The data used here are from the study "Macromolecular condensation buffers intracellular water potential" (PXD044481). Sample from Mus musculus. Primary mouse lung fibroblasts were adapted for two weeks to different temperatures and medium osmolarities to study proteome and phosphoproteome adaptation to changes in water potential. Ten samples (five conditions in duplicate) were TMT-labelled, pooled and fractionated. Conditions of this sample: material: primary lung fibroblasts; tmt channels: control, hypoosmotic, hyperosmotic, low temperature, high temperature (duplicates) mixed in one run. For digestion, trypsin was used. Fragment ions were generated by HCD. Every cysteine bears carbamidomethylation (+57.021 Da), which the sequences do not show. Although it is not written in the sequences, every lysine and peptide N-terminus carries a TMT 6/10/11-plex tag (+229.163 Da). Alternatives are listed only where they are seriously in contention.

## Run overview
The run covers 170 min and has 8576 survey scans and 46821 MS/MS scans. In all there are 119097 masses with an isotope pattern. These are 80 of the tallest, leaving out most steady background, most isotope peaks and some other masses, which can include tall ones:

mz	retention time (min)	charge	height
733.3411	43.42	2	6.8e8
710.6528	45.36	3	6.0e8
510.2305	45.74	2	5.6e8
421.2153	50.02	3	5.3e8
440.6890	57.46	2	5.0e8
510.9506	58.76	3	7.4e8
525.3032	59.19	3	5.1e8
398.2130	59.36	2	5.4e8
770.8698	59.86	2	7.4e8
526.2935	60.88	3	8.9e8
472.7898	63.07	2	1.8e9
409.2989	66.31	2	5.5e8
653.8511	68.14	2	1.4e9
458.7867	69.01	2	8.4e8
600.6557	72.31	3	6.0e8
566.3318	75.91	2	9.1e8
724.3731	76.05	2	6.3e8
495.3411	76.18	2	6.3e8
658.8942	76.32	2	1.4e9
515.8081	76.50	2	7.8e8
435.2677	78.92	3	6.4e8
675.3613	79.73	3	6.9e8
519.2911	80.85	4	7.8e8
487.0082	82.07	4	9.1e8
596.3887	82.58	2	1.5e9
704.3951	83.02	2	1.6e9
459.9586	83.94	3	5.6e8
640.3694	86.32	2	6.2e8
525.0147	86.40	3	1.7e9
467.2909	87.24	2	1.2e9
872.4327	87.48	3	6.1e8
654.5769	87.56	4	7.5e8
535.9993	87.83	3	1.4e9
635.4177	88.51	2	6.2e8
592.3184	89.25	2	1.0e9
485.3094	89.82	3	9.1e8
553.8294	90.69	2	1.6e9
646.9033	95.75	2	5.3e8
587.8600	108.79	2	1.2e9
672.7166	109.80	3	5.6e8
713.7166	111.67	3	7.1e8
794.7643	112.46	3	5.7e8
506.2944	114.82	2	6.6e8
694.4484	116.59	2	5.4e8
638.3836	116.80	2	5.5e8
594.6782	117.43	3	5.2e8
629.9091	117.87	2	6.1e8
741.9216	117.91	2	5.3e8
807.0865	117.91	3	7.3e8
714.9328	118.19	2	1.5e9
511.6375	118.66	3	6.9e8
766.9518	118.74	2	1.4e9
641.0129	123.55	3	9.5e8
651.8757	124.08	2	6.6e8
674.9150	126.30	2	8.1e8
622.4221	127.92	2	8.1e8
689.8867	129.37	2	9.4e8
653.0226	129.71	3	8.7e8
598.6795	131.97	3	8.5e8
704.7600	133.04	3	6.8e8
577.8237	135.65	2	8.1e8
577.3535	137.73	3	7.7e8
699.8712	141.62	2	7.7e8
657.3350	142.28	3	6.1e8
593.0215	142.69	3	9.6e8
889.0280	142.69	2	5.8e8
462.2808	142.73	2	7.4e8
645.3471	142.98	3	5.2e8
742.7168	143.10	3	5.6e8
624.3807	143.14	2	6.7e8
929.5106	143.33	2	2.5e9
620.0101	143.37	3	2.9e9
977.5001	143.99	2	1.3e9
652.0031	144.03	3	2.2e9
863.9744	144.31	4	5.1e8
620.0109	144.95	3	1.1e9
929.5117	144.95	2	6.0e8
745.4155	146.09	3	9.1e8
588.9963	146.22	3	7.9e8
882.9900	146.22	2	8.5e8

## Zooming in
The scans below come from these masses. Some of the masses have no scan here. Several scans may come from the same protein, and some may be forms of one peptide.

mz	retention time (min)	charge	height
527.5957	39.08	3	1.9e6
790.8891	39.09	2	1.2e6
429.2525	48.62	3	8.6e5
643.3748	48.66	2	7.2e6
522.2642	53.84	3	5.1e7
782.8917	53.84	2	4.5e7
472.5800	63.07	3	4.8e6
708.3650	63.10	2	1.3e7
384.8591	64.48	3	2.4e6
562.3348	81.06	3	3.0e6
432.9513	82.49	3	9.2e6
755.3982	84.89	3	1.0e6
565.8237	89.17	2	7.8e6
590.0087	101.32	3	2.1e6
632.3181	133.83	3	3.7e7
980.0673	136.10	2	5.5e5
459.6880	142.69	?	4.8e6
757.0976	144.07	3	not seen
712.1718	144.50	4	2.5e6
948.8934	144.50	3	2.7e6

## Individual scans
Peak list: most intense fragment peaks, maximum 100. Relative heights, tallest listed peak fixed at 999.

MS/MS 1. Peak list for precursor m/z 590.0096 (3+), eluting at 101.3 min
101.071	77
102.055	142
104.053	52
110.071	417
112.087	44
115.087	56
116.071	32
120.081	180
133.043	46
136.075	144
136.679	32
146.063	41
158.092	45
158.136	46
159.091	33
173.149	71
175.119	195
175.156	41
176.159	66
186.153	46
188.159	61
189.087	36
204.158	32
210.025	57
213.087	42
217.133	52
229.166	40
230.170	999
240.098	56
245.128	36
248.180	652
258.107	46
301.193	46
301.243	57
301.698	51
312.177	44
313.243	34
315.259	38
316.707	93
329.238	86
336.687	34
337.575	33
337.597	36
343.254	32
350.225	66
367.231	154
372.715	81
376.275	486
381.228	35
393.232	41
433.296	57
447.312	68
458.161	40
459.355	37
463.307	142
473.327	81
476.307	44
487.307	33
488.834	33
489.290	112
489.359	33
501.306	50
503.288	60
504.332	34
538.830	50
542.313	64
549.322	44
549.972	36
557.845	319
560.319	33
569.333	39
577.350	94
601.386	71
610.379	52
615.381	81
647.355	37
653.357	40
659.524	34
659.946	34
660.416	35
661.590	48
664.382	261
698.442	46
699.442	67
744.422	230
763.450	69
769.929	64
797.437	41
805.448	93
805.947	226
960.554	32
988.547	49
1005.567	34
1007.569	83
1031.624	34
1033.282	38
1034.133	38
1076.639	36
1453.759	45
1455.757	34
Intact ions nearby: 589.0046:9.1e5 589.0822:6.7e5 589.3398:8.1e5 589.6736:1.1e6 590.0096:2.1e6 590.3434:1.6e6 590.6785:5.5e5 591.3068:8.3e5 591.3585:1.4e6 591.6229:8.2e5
Proposed peptides:
  VFREPFVSNSK (prob. 0.99)
What each peak is:
376.275	y1
463.307	y2
577.350	y3
664.382	y4
763.450	y5
1007.569	y7
329.238	b1
476.307	b2
316.707	b3²⁺
381.228	b4²⁺
1005.567	b6
503.288	b6²⁺
653.357	b9²⁺
560.319	y3-NH3
647.355	y4-NH3
615.381	b3-NH3
744.422	b4-NH3
372.715	b4-NH3²⁺
988.547	b6-NH3
301.243	a1
102.055	imm. E
112.087	imm. R-NH3
120.081	imm. F
230.170	cleaved tag

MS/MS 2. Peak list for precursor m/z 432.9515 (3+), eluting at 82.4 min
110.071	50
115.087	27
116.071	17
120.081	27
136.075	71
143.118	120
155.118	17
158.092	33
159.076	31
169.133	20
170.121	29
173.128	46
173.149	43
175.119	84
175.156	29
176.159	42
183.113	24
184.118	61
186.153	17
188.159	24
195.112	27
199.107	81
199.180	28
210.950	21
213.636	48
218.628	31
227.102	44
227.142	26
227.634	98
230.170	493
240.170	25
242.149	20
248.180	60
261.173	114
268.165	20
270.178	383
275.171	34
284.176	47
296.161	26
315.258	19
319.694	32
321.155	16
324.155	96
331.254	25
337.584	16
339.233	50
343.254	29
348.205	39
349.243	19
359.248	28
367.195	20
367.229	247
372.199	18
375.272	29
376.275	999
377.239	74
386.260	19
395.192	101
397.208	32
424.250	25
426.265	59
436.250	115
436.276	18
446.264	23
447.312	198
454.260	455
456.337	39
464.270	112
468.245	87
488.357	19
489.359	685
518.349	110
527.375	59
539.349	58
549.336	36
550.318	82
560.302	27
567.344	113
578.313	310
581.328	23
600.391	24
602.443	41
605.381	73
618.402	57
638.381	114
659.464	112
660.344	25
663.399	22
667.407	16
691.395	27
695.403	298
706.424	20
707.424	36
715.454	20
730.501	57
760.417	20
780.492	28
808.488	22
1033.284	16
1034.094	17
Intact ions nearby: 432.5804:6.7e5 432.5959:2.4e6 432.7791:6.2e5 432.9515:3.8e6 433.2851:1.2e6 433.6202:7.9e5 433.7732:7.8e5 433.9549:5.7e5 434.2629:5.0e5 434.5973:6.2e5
Proposed peptides:
  HSIAGIIK (prob. 0.99)
What each peak is:
376.275	y1
489.359	y2
602.443	y3
659.464	y4
730.501	y5
367.229	b1
184.118	b1²⁺
454.260	b2
227.634	b2²⁺
567.344	b3
284.176	b3²⁺
638.381	b4
319.694	b4²⁺
695.403	b5
348.205	b5²⁺
808.488	b6
359.248	y1-NH3
436.250	b2-H2O
218.628	b2-H2O²⁺
549.336	b3-H2O
275.171	b3-H2O²⁺
339.233	a1
426.265	a2
539.349	a3
667.407	a5
780.492	a6
242.149	internal IAG
110.071	imm. H
230.170	cleaved tag
Apparently also in the isolation window: FSNISAAK, charge 3, m/z 432.60; its peaks: y2 447.312, b2 464.270, y3 518.349, b3 578.313, y4 605.381, b4 691.395

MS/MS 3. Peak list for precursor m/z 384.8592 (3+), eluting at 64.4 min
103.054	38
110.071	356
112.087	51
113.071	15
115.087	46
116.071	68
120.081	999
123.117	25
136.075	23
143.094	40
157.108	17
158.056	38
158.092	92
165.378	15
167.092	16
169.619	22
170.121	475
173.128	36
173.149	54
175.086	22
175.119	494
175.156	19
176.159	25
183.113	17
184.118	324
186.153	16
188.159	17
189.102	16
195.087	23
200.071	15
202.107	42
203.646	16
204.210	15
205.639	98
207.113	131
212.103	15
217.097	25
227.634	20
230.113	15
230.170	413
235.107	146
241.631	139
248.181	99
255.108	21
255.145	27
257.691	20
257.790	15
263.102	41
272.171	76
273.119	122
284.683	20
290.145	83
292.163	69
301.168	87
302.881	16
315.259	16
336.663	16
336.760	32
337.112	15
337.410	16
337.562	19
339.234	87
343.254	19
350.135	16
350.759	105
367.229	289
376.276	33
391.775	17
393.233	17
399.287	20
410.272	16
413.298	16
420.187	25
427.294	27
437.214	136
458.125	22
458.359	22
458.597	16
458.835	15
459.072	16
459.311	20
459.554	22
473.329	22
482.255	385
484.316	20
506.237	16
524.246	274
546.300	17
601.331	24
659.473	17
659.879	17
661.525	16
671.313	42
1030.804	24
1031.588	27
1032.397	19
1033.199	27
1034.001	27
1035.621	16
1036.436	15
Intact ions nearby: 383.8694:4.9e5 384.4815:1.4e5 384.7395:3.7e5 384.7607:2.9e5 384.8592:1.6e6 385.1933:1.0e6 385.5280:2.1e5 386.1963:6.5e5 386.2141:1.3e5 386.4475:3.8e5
Proposed peptides:
  HDFSFDR (prob. 0.99)
What each peak is:
175.119	y1
290.145	y2
437.214	y3
524.246	y4
671.313	y5
367.229	b1
184.118	b1²⁺
482.255	b2
241.631	b2²⁺
157.108	y1-H2O
158.092	y1-NH3
273.119	y2-NH3
420.187	y3-NH3
506.237	y4-H2O
339.234	a1
601.331	a3
207.113	internal FS-CO
217.097	internal FS-H2O
235.107	internal FS
263.102	internal DF
350.135	internal DFS
110.071	imm. H
112.087	imm. R-NH3
120.081	imm. F
230.170	cleaved tag

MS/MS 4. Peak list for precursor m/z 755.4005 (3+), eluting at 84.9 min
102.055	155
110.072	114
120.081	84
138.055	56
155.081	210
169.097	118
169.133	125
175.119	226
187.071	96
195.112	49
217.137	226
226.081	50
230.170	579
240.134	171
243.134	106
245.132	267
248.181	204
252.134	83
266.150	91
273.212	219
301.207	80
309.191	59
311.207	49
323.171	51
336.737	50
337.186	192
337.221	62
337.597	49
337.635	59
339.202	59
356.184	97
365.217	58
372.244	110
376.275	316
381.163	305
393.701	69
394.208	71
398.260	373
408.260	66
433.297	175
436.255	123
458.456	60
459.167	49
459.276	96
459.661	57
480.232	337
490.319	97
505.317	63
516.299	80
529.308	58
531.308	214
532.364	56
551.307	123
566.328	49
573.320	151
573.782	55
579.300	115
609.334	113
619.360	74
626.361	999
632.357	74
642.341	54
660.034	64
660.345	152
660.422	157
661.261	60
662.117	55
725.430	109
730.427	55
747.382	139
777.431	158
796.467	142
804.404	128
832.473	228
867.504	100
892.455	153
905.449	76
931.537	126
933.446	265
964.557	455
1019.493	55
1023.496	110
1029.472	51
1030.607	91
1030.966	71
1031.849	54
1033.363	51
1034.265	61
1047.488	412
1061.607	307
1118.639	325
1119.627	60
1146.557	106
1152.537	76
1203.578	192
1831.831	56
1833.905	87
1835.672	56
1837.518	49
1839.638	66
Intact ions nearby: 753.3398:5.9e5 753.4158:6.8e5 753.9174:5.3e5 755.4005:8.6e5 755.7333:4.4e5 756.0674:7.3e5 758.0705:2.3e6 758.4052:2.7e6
Proposed peptides:
  AASGGSSGENVGPPAAVPGPLSR (prob. 0.99)
What each peak is:
175.119	y1
529.308	y5
626.361	y6
725.430	y7
796.467	y8
867.504	y9
964.557	y10
1061.607	y11
531.308	y11²⁺
1118.639	y12
301.207	b1
372.244	b2
459.276	b3
516.299	b4
573.320	b5
660.345	b6
747.382	b7
804.404	b8
933.446	b9
1047.488	b10
1146.557	b11
1203.578	b12
609.334	y6-NH3
551.307	y12-NH3²⁺
642.341	b6-H2O
1029.472	b10-H2O
273.212	a1
632.357	a6
905.449	a9
1019.493	a10
240.134	internal PAA
252.134	internal GPP
266.150	internal PPA
323.171	internal GPPA
337.186	internal PPAA
339.202	internal PAAV
365.217	internal PGPL
436.255	internal PPAAV
102.055	imm. E
230.170	cleaved tag

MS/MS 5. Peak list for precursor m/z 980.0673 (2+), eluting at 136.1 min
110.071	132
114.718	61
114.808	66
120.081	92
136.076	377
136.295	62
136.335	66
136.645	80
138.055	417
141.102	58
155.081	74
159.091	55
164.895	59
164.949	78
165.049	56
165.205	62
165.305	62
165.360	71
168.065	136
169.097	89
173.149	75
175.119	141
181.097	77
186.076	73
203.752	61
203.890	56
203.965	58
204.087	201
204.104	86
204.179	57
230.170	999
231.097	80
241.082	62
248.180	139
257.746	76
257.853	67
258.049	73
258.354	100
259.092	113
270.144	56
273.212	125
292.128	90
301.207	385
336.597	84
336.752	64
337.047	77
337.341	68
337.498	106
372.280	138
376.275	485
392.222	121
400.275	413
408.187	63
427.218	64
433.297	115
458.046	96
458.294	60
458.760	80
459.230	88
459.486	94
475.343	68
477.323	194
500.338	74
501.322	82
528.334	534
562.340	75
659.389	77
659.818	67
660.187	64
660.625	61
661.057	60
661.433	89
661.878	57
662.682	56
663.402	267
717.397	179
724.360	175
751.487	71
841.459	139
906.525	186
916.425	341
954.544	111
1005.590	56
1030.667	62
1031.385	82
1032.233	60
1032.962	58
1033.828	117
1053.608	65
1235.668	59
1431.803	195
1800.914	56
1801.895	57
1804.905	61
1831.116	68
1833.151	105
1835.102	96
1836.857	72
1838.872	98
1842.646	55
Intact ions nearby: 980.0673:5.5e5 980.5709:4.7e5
Proposed peptides:
  AVQPSELVGSVWTK (prob. 0.99)
What each peak is:
376.275	y1
477.323	y2
663.402	y3
906.525	y6
1005.590	y7
1431.803	y11
301.207	b1
400.275	b2
528.334	b3
841.459	b6
954.544	b7
1053.608	b8
273.212	a1
372.280	a2
500.338	a3
427.218	internal PSEL
159.091	imm. W
230.170	cleaved tag

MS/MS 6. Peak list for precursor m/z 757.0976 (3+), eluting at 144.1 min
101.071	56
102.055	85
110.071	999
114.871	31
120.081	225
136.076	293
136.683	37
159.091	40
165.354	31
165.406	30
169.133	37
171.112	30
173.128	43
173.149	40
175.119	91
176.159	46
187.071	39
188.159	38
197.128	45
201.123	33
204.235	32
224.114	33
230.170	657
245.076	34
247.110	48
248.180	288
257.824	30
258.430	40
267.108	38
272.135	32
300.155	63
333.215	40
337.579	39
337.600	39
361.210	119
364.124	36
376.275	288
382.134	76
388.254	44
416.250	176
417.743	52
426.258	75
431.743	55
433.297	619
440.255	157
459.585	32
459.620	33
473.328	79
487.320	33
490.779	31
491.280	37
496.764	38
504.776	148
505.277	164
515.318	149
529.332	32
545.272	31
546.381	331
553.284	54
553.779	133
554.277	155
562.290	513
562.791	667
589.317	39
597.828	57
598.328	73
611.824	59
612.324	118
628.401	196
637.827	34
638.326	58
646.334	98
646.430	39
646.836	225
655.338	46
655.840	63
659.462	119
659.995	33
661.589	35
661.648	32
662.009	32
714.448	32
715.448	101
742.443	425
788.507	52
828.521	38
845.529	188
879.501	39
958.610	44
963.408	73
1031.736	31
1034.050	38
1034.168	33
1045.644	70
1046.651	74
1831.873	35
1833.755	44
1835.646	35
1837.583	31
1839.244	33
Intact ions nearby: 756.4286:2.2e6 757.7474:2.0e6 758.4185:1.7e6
Proposed peptides:
  WVLNHEDVSLGELLGK at M+2 (prob. 0.99)
What each peak is:
376.275	y1
433.297	y2
546.381	y3
659.462	y4
788.507	y5
845.529	y6
958.610	y7
1045.644	y8
416.250	b1
515.318	b2
628.401	b3
742.443	b4
879.501	b5
440.255	b5²⁺
504.776	b6²⁺
562.290	b7²⁺
611.824	b8²⁺
655.338	b9²⁺
431.743	b5-NH3²⁺
553.284	b7-H2O²⁺
553.779	b7-NH3²⁺
646.334	b9-H2O²⁺
388.254	a1
487.320	a2
714.448	a4
171.112	internal LG
173.128	internal SL-CO
187.071	internal GE
201.123	internal SL
245.076	internal ED
267.108	internal HE
300.155	internal LGE
364.124	internal HED-H2O
382.134	internal HED
102.055	imm. E
110.071	imm. H
159.091	imm. W
230.170	cleaved tag
505.277	b6²⁺+i
554.277	b7-NH3²⁺+i
562.791	b7²⁺+i
612.324	b8²⁺+i
646.836	b9-H2O²⁺+i
655.840	b9²⁺+i
715.448	a4+i
1046.651	y8+i

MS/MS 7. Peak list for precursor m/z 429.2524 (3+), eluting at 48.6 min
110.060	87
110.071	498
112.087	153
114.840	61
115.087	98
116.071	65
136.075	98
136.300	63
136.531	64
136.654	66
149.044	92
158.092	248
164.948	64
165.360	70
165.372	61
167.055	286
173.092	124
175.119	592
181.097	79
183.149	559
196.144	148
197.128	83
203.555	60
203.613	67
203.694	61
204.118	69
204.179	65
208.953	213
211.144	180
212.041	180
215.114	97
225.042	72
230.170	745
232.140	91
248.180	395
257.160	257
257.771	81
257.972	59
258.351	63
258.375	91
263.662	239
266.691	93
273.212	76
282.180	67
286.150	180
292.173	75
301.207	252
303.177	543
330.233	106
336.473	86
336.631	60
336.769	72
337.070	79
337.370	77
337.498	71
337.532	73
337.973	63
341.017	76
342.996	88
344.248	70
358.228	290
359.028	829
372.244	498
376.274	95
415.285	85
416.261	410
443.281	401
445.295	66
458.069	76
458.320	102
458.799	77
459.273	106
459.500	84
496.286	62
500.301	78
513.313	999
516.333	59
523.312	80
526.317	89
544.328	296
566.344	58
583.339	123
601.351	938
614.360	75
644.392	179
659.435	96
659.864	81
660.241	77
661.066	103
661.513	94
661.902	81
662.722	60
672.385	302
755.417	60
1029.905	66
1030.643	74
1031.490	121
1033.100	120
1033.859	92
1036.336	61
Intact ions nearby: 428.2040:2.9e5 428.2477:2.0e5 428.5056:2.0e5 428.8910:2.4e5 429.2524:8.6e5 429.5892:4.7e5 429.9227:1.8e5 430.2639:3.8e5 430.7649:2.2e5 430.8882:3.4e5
Proposed peptides:
  AAATGATPIAGR (prob. 0.99)
What each peak is:
175.119	y1
232.140	y2
303.177	y3
416.261	y4
513.313	y5
257.160	y5²⁺
614.360	y6
301.207	b1
372.244	b2
443.281	b3
544.328	b4
601.351	b5
672.385	b6
158.092	y1-NH3
215.114	y2-NH3
286.150	y3-NH3
496.286	y5-NH3
526.317	b4-H2O
583.339	b5-H2O
755.417	b7-H2O
273.212	a1
344.248	a2
415.285	a3
516.333	a4
644.392	a6
173.092	internal AT
183.149	internal PI-CO
211.144	internal PI
282.180	internal PIA
112.087	imm. R-NH3
230.170	cleaved tag

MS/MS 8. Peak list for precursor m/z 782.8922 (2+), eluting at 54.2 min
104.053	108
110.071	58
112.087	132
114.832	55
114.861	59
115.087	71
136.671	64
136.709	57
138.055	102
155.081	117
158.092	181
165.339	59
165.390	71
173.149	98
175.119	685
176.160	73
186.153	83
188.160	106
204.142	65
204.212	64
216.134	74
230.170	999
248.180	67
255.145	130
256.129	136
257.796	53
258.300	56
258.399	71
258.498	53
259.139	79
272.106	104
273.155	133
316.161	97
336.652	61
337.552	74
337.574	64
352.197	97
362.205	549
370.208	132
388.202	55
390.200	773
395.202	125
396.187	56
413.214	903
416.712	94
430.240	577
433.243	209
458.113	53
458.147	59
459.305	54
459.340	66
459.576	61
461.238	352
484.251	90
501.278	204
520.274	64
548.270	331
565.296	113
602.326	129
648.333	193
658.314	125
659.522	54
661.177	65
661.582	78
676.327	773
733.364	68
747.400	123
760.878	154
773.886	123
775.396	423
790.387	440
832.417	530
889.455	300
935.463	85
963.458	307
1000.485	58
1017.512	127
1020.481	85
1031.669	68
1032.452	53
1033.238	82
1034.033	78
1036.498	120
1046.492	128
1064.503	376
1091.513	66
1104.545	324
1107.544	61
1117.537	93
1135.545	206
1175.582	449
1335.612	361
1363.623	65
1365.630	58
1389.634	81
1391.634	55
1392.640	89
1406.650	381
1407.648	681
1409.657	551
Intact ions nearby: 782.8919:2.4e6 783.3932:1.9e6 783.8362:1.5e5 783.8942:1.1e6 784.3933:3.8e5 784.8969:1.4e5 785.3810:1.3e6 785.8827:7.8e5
Proposed peptides:
  CASQVGMTAPGTR (prob. 0.99)
What each peak is:
175.119	y1
430.240	y4
501.278	y5
602.326	y6
733.364	y7
790.387	y8
889.455	y9
1017.512	y10
1104.545	y11
1175.582	y12
390.200	b1
461.238	b2
548.270	b3
676.327	b4
775.396	b5
832.417	b6
963.458	b7
1064.503	b8
1135.545	b9
158.092	y1-NH3
259.139	y2-NH3
316.161	y3-NH3
413.214	y4-NH3
484.251	y5-NH3
1000.485	y10-NH3
658.314	b4-H2O
1046.492	b8-H2O
1117.537	b9-H2O
362.205	a1
433.243	a2
520.274	a3
648.333	a4
747.400	a5
935.463	a7
1107.544	a9
773.886	parent-H2O²⁺
155.081	internal PG
256.129	internal PGT
104.053	imm. M
112.087	imm. R-NH3
230.170	cleaved tag

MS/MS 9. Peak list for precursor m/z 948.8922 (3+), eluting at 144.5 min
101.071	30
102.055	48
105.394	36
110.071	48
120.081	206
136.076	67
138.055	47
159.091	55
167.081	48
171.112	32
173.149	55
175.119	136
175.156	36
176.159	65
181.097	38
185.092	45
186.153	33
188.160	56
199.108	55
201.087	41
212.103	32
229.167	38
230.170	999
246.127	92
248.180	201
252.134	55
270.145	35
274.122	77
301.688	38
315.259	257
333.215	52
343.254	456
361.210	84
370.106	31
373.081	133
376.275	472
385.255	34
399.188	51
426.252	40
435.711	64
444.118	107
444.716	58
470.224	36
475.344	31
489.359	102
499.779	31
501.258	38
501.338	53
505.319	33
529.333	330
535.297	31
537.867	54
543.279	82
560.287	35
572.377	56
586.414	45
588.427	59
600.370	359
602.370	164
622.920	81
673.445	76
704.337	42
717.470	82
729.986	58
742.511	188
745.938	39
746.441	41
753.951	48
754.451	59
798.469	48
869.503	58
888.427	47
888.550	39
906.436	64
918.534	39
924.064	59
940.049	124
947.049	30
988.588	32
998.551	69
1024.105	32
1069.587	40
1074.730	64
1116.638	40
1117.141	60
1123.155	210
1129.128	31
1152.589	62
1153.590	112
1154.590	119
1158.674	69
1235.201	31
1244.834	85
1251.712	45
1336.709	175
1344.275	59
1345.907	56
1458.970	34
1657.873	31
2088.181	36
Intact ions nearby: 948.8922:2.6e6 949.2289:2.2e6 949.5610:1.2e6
Proposed peptides:
  IWAPTAEASTELTGLKEVIK (prob. 0.99)
What each peak is:
376.275	y1
489.359	y2
588.427	y3
717.470	y4
1074.730	y5
537.867	y5²⁺
1244.834	y7
622.920	y7²⁺
673.445	y8²⁺
1458.970	y9
729.986	y9²⁺
888.550	y12²⁺
924.064	y13²⁺
988.588	y14²⁺
1024.105	y15²⁺
1123.155	y17²⁺
1158.674	y18²⁺
1251.712	y19²⁺
343.254	b1
529.333	b2
600.370	b3
798.469	b5
869.503	b6
998.551	b7
1069.587	b8
1657.873	b14
1129.128	b17²⁺
1235.201	b19²⁺
315.259	a1
501.338	a2
572.377	a3
171.112	internal GL
181.097	internal PT-H2O
199.108	internal PT
201.087	internal AE
252.134	internal APT-H2O
270.145	internal APT
399.188	internal PTAE
470.224	internal PTAEA
102.055	imm. E
159.091	imm. W
230.170	cleaved tag

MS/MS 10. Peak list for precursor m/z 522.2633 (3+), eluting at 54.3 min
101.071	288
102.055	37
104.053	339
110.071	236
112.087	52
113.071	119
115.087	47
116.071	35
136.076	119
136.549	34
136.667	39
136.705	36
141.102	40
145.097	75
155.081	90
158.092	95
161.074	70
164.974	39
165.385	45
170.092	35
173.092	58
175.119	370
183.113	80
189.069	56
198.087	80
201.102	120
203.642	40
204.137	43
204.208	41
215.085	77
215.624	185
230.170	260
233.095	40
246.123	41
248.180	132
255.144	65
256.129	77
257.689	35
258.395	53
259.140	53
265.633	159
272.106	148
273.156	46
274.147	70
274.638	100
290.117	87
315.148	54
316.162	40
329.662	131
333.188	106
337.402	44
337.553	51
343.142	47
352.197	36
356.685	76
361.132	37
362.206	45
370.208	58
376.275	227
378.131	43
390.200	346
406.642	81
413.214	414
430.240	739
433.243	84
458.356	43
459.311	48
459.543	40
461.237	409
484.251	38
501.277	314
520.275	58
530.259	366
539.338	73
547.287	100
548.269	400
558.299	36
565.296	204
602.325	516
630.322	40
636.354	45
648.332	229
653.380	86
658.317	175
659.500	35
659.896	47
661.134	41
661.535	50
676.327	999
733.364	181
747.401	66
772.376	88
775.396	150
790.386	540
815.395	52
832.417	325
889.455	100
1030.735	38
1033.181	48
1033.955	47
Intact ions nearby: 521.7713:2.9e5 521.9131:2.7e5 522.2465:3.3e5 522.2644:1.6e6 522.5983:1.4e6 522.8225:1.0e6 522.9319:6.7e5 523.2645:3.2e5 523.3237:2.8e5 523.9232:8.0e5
The same neutral mass as scan 8, at another charge and at about the same time. The peaks in common include that scan's b6, y1, y4, y5, y6, y7, y8 and y9.
Proposed peptides:
  CASQVGMTAPGTR (prob. 0.99)
What each peak is:
175.119	y1
333.188	y3
430.240	y4
215.624	y4²⁺
501.277	y5
602.325	y6
733.364	y7
790.386	y8
889.455	y9
390.200	b1
461.237	b2
548.269	b3
676.327	b4
775.396	b5
832.417	b6
158.092	y1-NH3
259.140	y2-NH3
316.162	y3-NH3
413.214	y4-NH3
484.251	y5-NH3
772.376	y8-H2O
530.259	b3-H2O
658.317	b4-H2O
815.395	b6-NH3
362.206	a1
433.243	a2
520.275	a3
648.332	a4
747.401	a5
145.097	internal TA-CO
155.081	internal PG
161.074	internal GM-CO
173.092	internal TA
189.069	internal GM
215.085	internal MT-H2O
233.095	internal MT
256.129	internal PGT
272.106	internal GMT-H2O
290.117	internal GMT
101.071	imm. Q
104.053	imm. M
112.087	imm. R-NH3
230.170	cleaved tag

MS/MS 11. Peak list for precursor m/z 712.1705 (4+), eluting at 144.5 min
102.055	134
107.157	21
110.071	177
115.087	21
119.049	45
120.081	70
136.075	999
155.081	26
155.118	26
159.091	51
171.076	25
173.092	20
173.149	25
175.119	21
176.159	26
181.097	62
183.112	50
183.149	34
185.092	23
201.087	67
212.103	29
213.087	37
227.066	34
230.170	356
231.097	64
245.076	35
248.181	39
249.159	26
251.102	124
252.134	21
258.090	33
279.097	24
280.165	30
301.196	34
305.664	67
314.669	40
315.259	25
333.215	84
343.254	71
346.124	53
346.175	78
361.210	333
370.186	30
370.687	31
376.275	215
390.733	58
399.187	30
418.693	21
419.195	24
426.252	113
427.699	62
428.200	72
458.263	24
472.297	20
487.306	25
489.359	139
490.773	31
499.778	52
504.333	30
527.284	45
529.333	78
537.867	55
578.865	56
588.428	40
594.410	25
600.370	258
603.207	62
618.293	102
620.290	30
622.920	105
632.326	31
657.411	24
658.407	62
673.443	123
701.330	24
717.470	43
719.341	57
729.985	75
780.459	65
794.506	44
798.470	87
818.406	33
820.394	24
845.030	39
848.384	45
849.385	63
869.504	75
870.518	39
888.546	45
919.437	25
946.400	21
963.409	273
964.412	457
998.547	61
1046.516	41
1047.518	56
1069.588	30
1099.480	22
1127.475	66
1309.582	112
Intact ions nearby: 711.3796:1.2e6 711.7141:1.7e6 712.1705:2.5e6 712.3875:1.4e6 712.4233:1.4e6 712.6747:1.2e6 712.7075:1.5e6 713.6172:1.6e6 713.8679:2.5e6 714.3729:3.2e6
Proposed peptides:
  IWAPTAEASTELTGLKEVIK at M+1 (prob. 0.99)
What each peak is:
376.275	y1
489.359	y2
588.428	y3
717.470	y4
537.867	y5²⁺
594.410	y6²⁺
622.920	y7²⁺
673.443	y8²⁺
729.985	y9²⁺
794.506	y10²⁺
845.030	y11²⁺
888.546	y12²⁺
343.254	b1
529.333	b2
600.370	b3
798.470	b5
869.504	b6
998.547	b7
1069.588	b8
780.459	b5-H2O
315.259	a1
399.187	internal PTAE
657.411	internal GLKE
102.055	imm. E
159.091	imm. W
230.170	cleaved tag

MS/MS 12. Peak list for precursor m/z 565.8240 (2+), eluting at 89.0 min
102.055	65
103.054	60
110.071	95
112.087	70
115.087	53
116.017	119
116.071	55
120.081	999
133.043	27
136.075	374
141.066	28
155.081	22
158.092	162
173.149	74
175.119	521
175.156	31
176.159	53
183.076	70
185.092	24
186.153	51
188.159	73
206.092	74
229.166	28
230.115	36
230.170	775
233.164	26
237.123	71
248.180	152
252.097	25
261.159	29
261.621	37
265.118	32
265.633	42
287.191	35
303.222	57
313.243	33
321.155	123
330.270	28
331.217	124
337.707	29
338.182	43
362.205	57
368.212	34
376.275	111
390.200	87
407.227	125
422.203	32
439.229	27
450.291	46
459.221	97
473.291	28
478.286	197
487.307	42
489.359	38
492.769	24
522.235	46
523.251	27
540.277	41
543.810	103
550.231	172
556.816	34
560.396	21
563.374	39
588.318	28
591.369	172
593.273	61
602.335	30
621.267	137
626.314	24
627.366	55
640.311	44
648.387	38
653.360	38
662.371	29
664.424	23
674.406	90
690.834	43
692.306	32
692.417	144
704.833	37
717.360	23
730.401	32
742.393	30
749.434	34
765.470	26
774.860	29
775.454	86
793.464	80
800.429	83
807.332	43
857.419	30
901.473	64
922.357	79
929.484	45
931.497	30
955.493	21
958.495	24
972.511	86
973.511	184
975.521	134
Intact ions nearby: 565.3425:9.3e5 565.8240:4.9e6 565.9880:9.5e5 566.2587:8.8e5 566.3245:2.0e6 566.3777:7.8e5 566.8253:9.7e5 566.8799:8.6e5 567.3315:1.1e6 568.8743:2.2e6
Proposed peptides:
  TFLTTYR (prob. 0.99)
What each peak is:
175.119	y1
338.182	y2
439.229	y3
540.277	y4
653.360	y5
800.429	y6
331.217	b1
478.286	b2
591.369	b3
692.417	b4
793.464	b5
158.092	y1-NH3
321.155	y2-NH3
422.203	y3-NH3
523.251	y4-NH3
674.406	b4-H2O
775.454	b5-H2O
303.222	a1
450.291	a2
563.374	a3
664.424	a4
765.470	a5
556.816	parent-H2O²⁺
233.164	internal FL-CO
237.123	internal TY-CO
261.159	internal FL
265.118	internal TY
362.205	internal FLT
112.087	imm. R-NH3
120.081	imm. F
136.075	imm. Y
230.170	cleaved tag

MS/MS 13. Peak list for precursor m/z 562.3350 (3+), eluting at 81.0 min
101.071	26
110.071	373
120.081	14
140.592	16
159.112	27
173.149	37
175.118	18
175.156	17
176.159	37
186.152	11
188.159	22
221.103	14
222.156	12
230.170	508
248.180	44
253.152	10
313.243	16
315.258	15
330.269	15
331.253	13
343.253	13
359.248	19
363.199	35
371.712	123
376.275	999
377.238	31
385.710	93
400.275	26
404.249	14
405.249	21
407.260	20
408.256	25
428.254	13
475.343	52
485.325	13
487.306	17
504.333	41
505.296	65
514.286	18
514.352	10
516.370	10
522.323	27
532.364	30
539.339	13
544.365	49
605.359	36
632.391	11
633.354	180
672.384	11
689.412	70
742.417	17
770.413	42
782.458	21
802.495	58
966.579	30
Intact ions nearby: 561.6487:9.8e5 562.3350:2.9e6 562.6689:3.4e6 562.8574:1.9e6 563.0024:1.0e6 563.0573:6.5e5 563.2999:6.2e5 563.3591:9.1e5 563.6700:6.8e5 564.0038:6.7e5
Proposed peptides:
  FQQHILGQQK (prob. 0.99)
What each peak is:
376.275	y1
504.333	y2
632.391	y3
689.412	y4
802.495	y5
377.238	b1
505.296	b2
633.354	b3
770.413	b4
385.710	b4²⁺
359.248	y1-NH3
487.306	y2-NH3
672.384	y4-NH3
605.359	a3
742.417	a4
101.071	imm. Q
110.071	imm. H
120.081	imm. F
230.170	cleaved tag

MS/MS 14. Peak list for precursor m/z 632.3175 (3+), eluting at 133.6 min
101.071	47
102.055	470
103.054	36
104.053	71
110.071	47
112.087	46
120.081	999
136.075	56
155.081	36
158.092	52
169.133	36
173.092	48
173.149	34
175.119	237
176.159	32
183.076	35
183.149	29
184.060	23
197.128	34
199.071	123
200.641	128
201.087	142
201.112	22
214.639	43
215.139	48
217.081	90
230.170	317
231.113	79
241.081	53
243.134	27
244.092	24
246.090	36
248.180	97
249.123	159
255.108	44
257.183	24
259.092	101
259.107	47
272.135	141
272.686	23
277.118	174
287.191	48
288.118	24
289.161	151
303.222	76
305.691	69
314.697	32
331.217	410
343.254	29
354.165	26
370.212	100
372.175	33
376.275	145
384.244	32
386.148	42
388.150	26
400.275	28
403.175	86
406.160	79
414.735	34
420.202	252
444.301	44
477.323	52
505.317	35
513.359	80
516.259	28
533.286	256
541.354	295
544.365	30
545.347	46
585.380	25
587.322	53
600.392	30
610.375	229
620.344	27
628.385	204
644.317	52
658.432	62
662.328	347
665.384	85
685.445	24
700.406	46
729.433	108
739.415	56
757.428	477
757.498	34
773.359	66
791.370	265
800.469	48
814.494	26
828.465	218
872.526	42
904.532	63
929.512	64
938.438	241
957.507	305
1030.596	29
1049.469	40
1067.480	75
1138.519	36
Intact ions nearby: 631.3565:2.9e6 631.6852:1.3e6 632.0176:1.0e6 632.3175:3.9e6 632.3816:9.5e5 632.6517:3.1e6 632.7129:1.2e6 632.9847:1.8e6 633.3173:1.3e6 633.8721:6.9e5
Proposed peptides:
  TPLSEAEFEEIMNR (prob. 0.99)
What each peak is:
175.119	y1
289.161	y2
420.202	y3
533.286	y4
662.328	y5
791.370	y6
938.438	y7
1067.480	y8
1138.519	y9
331.217	b1
541.354	b3
628.385	b4
757.428	b5
828.465	b6
957.507	b7
158.092	y1-NH3
272.135	y2-NH3
403.175	y3-NH3
516.259	y4-NH3
644.317	y5-H2O
773.359	y6-H2O
1049.469	y8-H2O
610.375	b4-H2O
739.415	b5-H2O
303.222	a1
400.275	a2
513.359	a3
600.392	a4
729.433	a5
800.469	a6
929.512	a7
173.092	internal EA-CO
183.076	internal EA-H2O
199.071	internal SE-H2O
201.087	internal EA
215.139	internal EI-CO
217.081	internal SE
241.081	internal EE-H2O
243.134	internal EI
246.090	internal MN
249.123	internal EF-CO
259.092	internal EE
259.107	internal EF-H2O
277.118	internal EF
288.118	internal SEA
354.165	internal EEI-H2O
372.175	internal EEI
388.150	internal EFE-H2O
406.160	internal EFE
102.055	imm. E
104.053	imm. M
112.087	imm. R-NH3
120.081	imm. F
230.170	cleaved tag

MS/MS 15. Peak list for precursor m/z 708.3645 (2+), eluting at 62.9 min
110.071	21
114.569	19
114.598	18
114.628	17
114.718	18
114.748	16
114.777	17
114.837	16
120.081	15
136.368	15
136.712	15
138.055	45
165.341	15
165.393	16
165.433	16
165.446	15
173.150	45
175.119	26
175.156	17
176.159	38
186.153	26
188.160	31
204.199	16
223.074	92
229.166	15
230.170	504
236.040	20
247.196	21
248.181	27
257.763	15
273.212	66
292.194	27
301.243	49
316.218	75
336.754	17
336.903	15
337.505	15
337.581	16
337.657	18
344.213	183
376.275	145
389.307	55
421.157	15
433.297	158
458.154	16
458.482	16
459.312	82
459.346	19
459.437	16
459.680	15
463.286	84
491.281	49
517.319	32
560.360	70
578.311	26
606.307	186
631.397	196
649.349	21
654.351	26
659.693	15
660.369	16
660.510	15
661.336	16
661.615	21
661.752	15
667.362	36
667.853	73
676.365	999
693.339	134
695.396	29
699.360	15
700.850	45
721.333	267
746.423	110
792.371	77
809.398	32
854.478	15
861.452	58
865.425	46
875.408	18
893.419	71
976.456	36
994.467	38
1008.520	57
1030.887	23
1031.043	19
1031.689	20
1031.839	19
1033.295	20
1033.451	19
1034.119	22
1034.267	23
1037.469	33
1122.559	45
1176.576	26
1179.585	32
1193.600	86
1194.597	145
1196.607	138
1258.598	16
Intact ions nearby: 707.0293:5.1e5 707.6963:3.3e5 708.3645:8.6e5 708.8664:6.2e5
Proposed peptides:
  NFDDATM(ox)K (prob. 0.99)
What each peak is:
376.275	y1
695.396	y4
344.213	b1
491.281	b2
606.307	b3
721.333	b4
792.371	b5
893.419	b6
459.312	y2-CH4SO
560.360	y3-CH4SO
631.397	y4-CH4SO
746.423	y5-CH4SO
861.452	y6-CH4SO
1008.520	y7-CH4SO
875.408	b6-H2O
976.456	b7-CH4SO
316.218	a1
463.286	a2
578.311	a3
693.339	a4
865.425	a6
676.365	parent-CH4SO²⁺
699.360	parent-H2O²⁺
120.081	imm. F
230.170	cleaved tag

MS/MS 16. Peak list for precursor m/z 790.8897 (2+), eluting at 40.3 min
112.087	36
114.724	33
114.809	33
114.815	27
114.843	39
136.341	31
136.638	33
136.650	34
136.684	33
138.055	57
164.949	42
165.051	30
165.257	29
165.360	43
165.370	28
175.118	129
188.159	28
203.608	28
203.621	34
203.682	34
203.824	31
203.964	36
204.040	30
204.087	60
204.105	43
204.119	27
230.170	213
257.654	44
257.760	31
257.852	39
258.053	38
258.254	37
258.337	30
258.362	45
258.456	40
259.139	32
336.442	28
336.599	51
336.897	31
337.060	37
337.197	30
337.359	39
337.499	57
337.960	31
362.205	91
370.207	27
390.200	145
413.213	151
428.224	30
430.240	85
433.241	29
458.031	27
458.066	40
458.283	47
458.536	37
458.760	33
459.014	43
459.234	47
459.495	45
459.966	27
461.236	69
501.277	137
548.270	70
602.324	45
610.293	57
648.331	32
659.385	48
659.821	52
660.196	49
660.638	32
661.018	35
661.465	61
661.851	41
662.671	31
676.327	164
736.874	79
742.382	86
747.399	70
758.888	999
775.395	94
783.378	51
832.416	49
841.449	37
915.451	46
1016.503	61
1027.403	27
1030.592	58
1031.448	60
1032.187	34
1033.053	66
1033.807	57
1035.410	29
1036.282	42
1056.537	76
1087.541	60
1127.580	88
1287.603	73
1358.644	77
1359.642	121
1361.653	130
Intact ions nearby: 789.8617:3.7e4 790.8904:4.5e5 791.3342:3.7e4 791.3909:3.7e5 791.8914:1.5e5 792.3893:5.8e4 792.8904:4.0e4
Compared with scan 8, this peptide measures about 15.99 Da heavier. Recurring here: that scan's b3, b4, b5, b6, y1, y4, y5 and y6.
Proposed peptides:
  CASQVGM(ox)TAPGTR (prob. 0.99)
What each peak is:
175.118	y1
430.240	y4
501.277	y5
602.324	y6
390.200	b1
461.236	b2
548.270	b3
676.327	b4
775.395	b5
832.416	b6
259.139	y2-NH3
413.213	y4-NH3
742.382	y8-CH4SO
841.449	y9-CH4SO
1056.537	y11-CH4SO
1127.580	y12-CH4SO
915.451	b7-CH4SO
1016.503	b8-CH4SO
1087.541	b9-CH4SO
1287.603	b11-H2O
362.205	a1
433.241	a2
648.331	a4
747.399	a5
758.888	parent-CH4SO²⁺
112.087	imm. R-NH3
230.170	cleaved tag

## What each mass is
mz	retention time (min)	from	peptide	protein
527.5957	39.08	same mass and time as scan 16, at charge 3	CASQVGM(ox)TAPGTR	Cnn2
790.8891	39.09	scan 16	CASQVGM(ox)TAPGTR	Cnn2
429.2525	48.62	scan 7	AAATGATPIAGR	Rpsa
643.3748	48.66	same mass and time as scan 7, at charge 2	AAATGATPIAGR	Rpsa
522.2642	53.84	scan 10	CASQVGMTAPGTR	Cnn2
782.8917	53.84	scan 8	CASQVGMTAPGTR	Cnn2
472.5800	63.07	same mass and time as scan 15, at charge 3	NFDDATM(ox)K	Cnn2
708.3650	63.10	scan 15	NFDDATM(ox)K	Cnn2
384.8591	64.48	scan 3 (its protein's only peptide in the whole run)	HDFSFDR	Kifc1 (rests on one peptide)
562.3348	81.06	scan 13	FQQHILGQQK	Taok2 (or a close relative)
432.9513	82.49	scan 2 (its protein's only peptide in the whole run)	HSIAGIIK	Fer (rests on one peptide)
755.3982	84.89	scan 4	AASGGSSGENVGPPAAVPGPLSR	Taok2 (or a close relative)
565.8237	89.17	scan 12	TFLTTYR	Sos1 (or a close relative)
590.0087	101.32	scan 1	VFREPFVSNSK	Sos1
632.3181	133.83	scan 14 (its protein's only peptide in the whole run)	TPLSEAEFEEIMNR	Cpsf6 (rests on one peptide)
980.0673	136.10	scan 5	AVQPSELVGSVWTK	Sos1
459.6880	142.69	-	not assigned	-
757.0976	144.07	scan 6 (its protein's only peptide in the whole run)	WVLNHEDVSLGELLGK at M+2	Fer (rests on one peptide)
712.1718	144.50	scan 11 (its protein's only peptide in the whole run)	IWAPTAEASTELTGLKEVIK at M+1	Dcaf8 (rests on one peptide)
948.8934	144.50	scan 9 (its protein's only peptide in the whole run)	IWAPTAEASTELTGLKEVIK	Dcaf8 (rests on one peptide)

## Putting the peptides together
- Scans 1, 5 and 12: 3 peptides of Son of sevenless homolog 1 (Sos1, Q62245). These scans cover residues 225-235, 626-632 and 798-811 of its 1319 residues. 1 of the peptides could also come from a close relative.
- Scans 2 and 6: 2 peptides of Tyrosine-protein kinase Fer (Fer, P70451). These scans cover residues 426-433 and 557-572 of its 823 residues.
- Scans 4 and 13: 2 peptides of Isoform 2 of Serine/threonine-protein kinase TAO2 (Taok2, Q6ZQ29-2). These scans cover residues 571-580 and 1016-1038 of its 1055 residues. Each could also come from a close relative.
- Scans 8, 10, 15 and 16: 2 peptides of Calponin-2 (Cnn2, Q08093). These scans cover residues 153-160 and 215-227 of its 305 residues.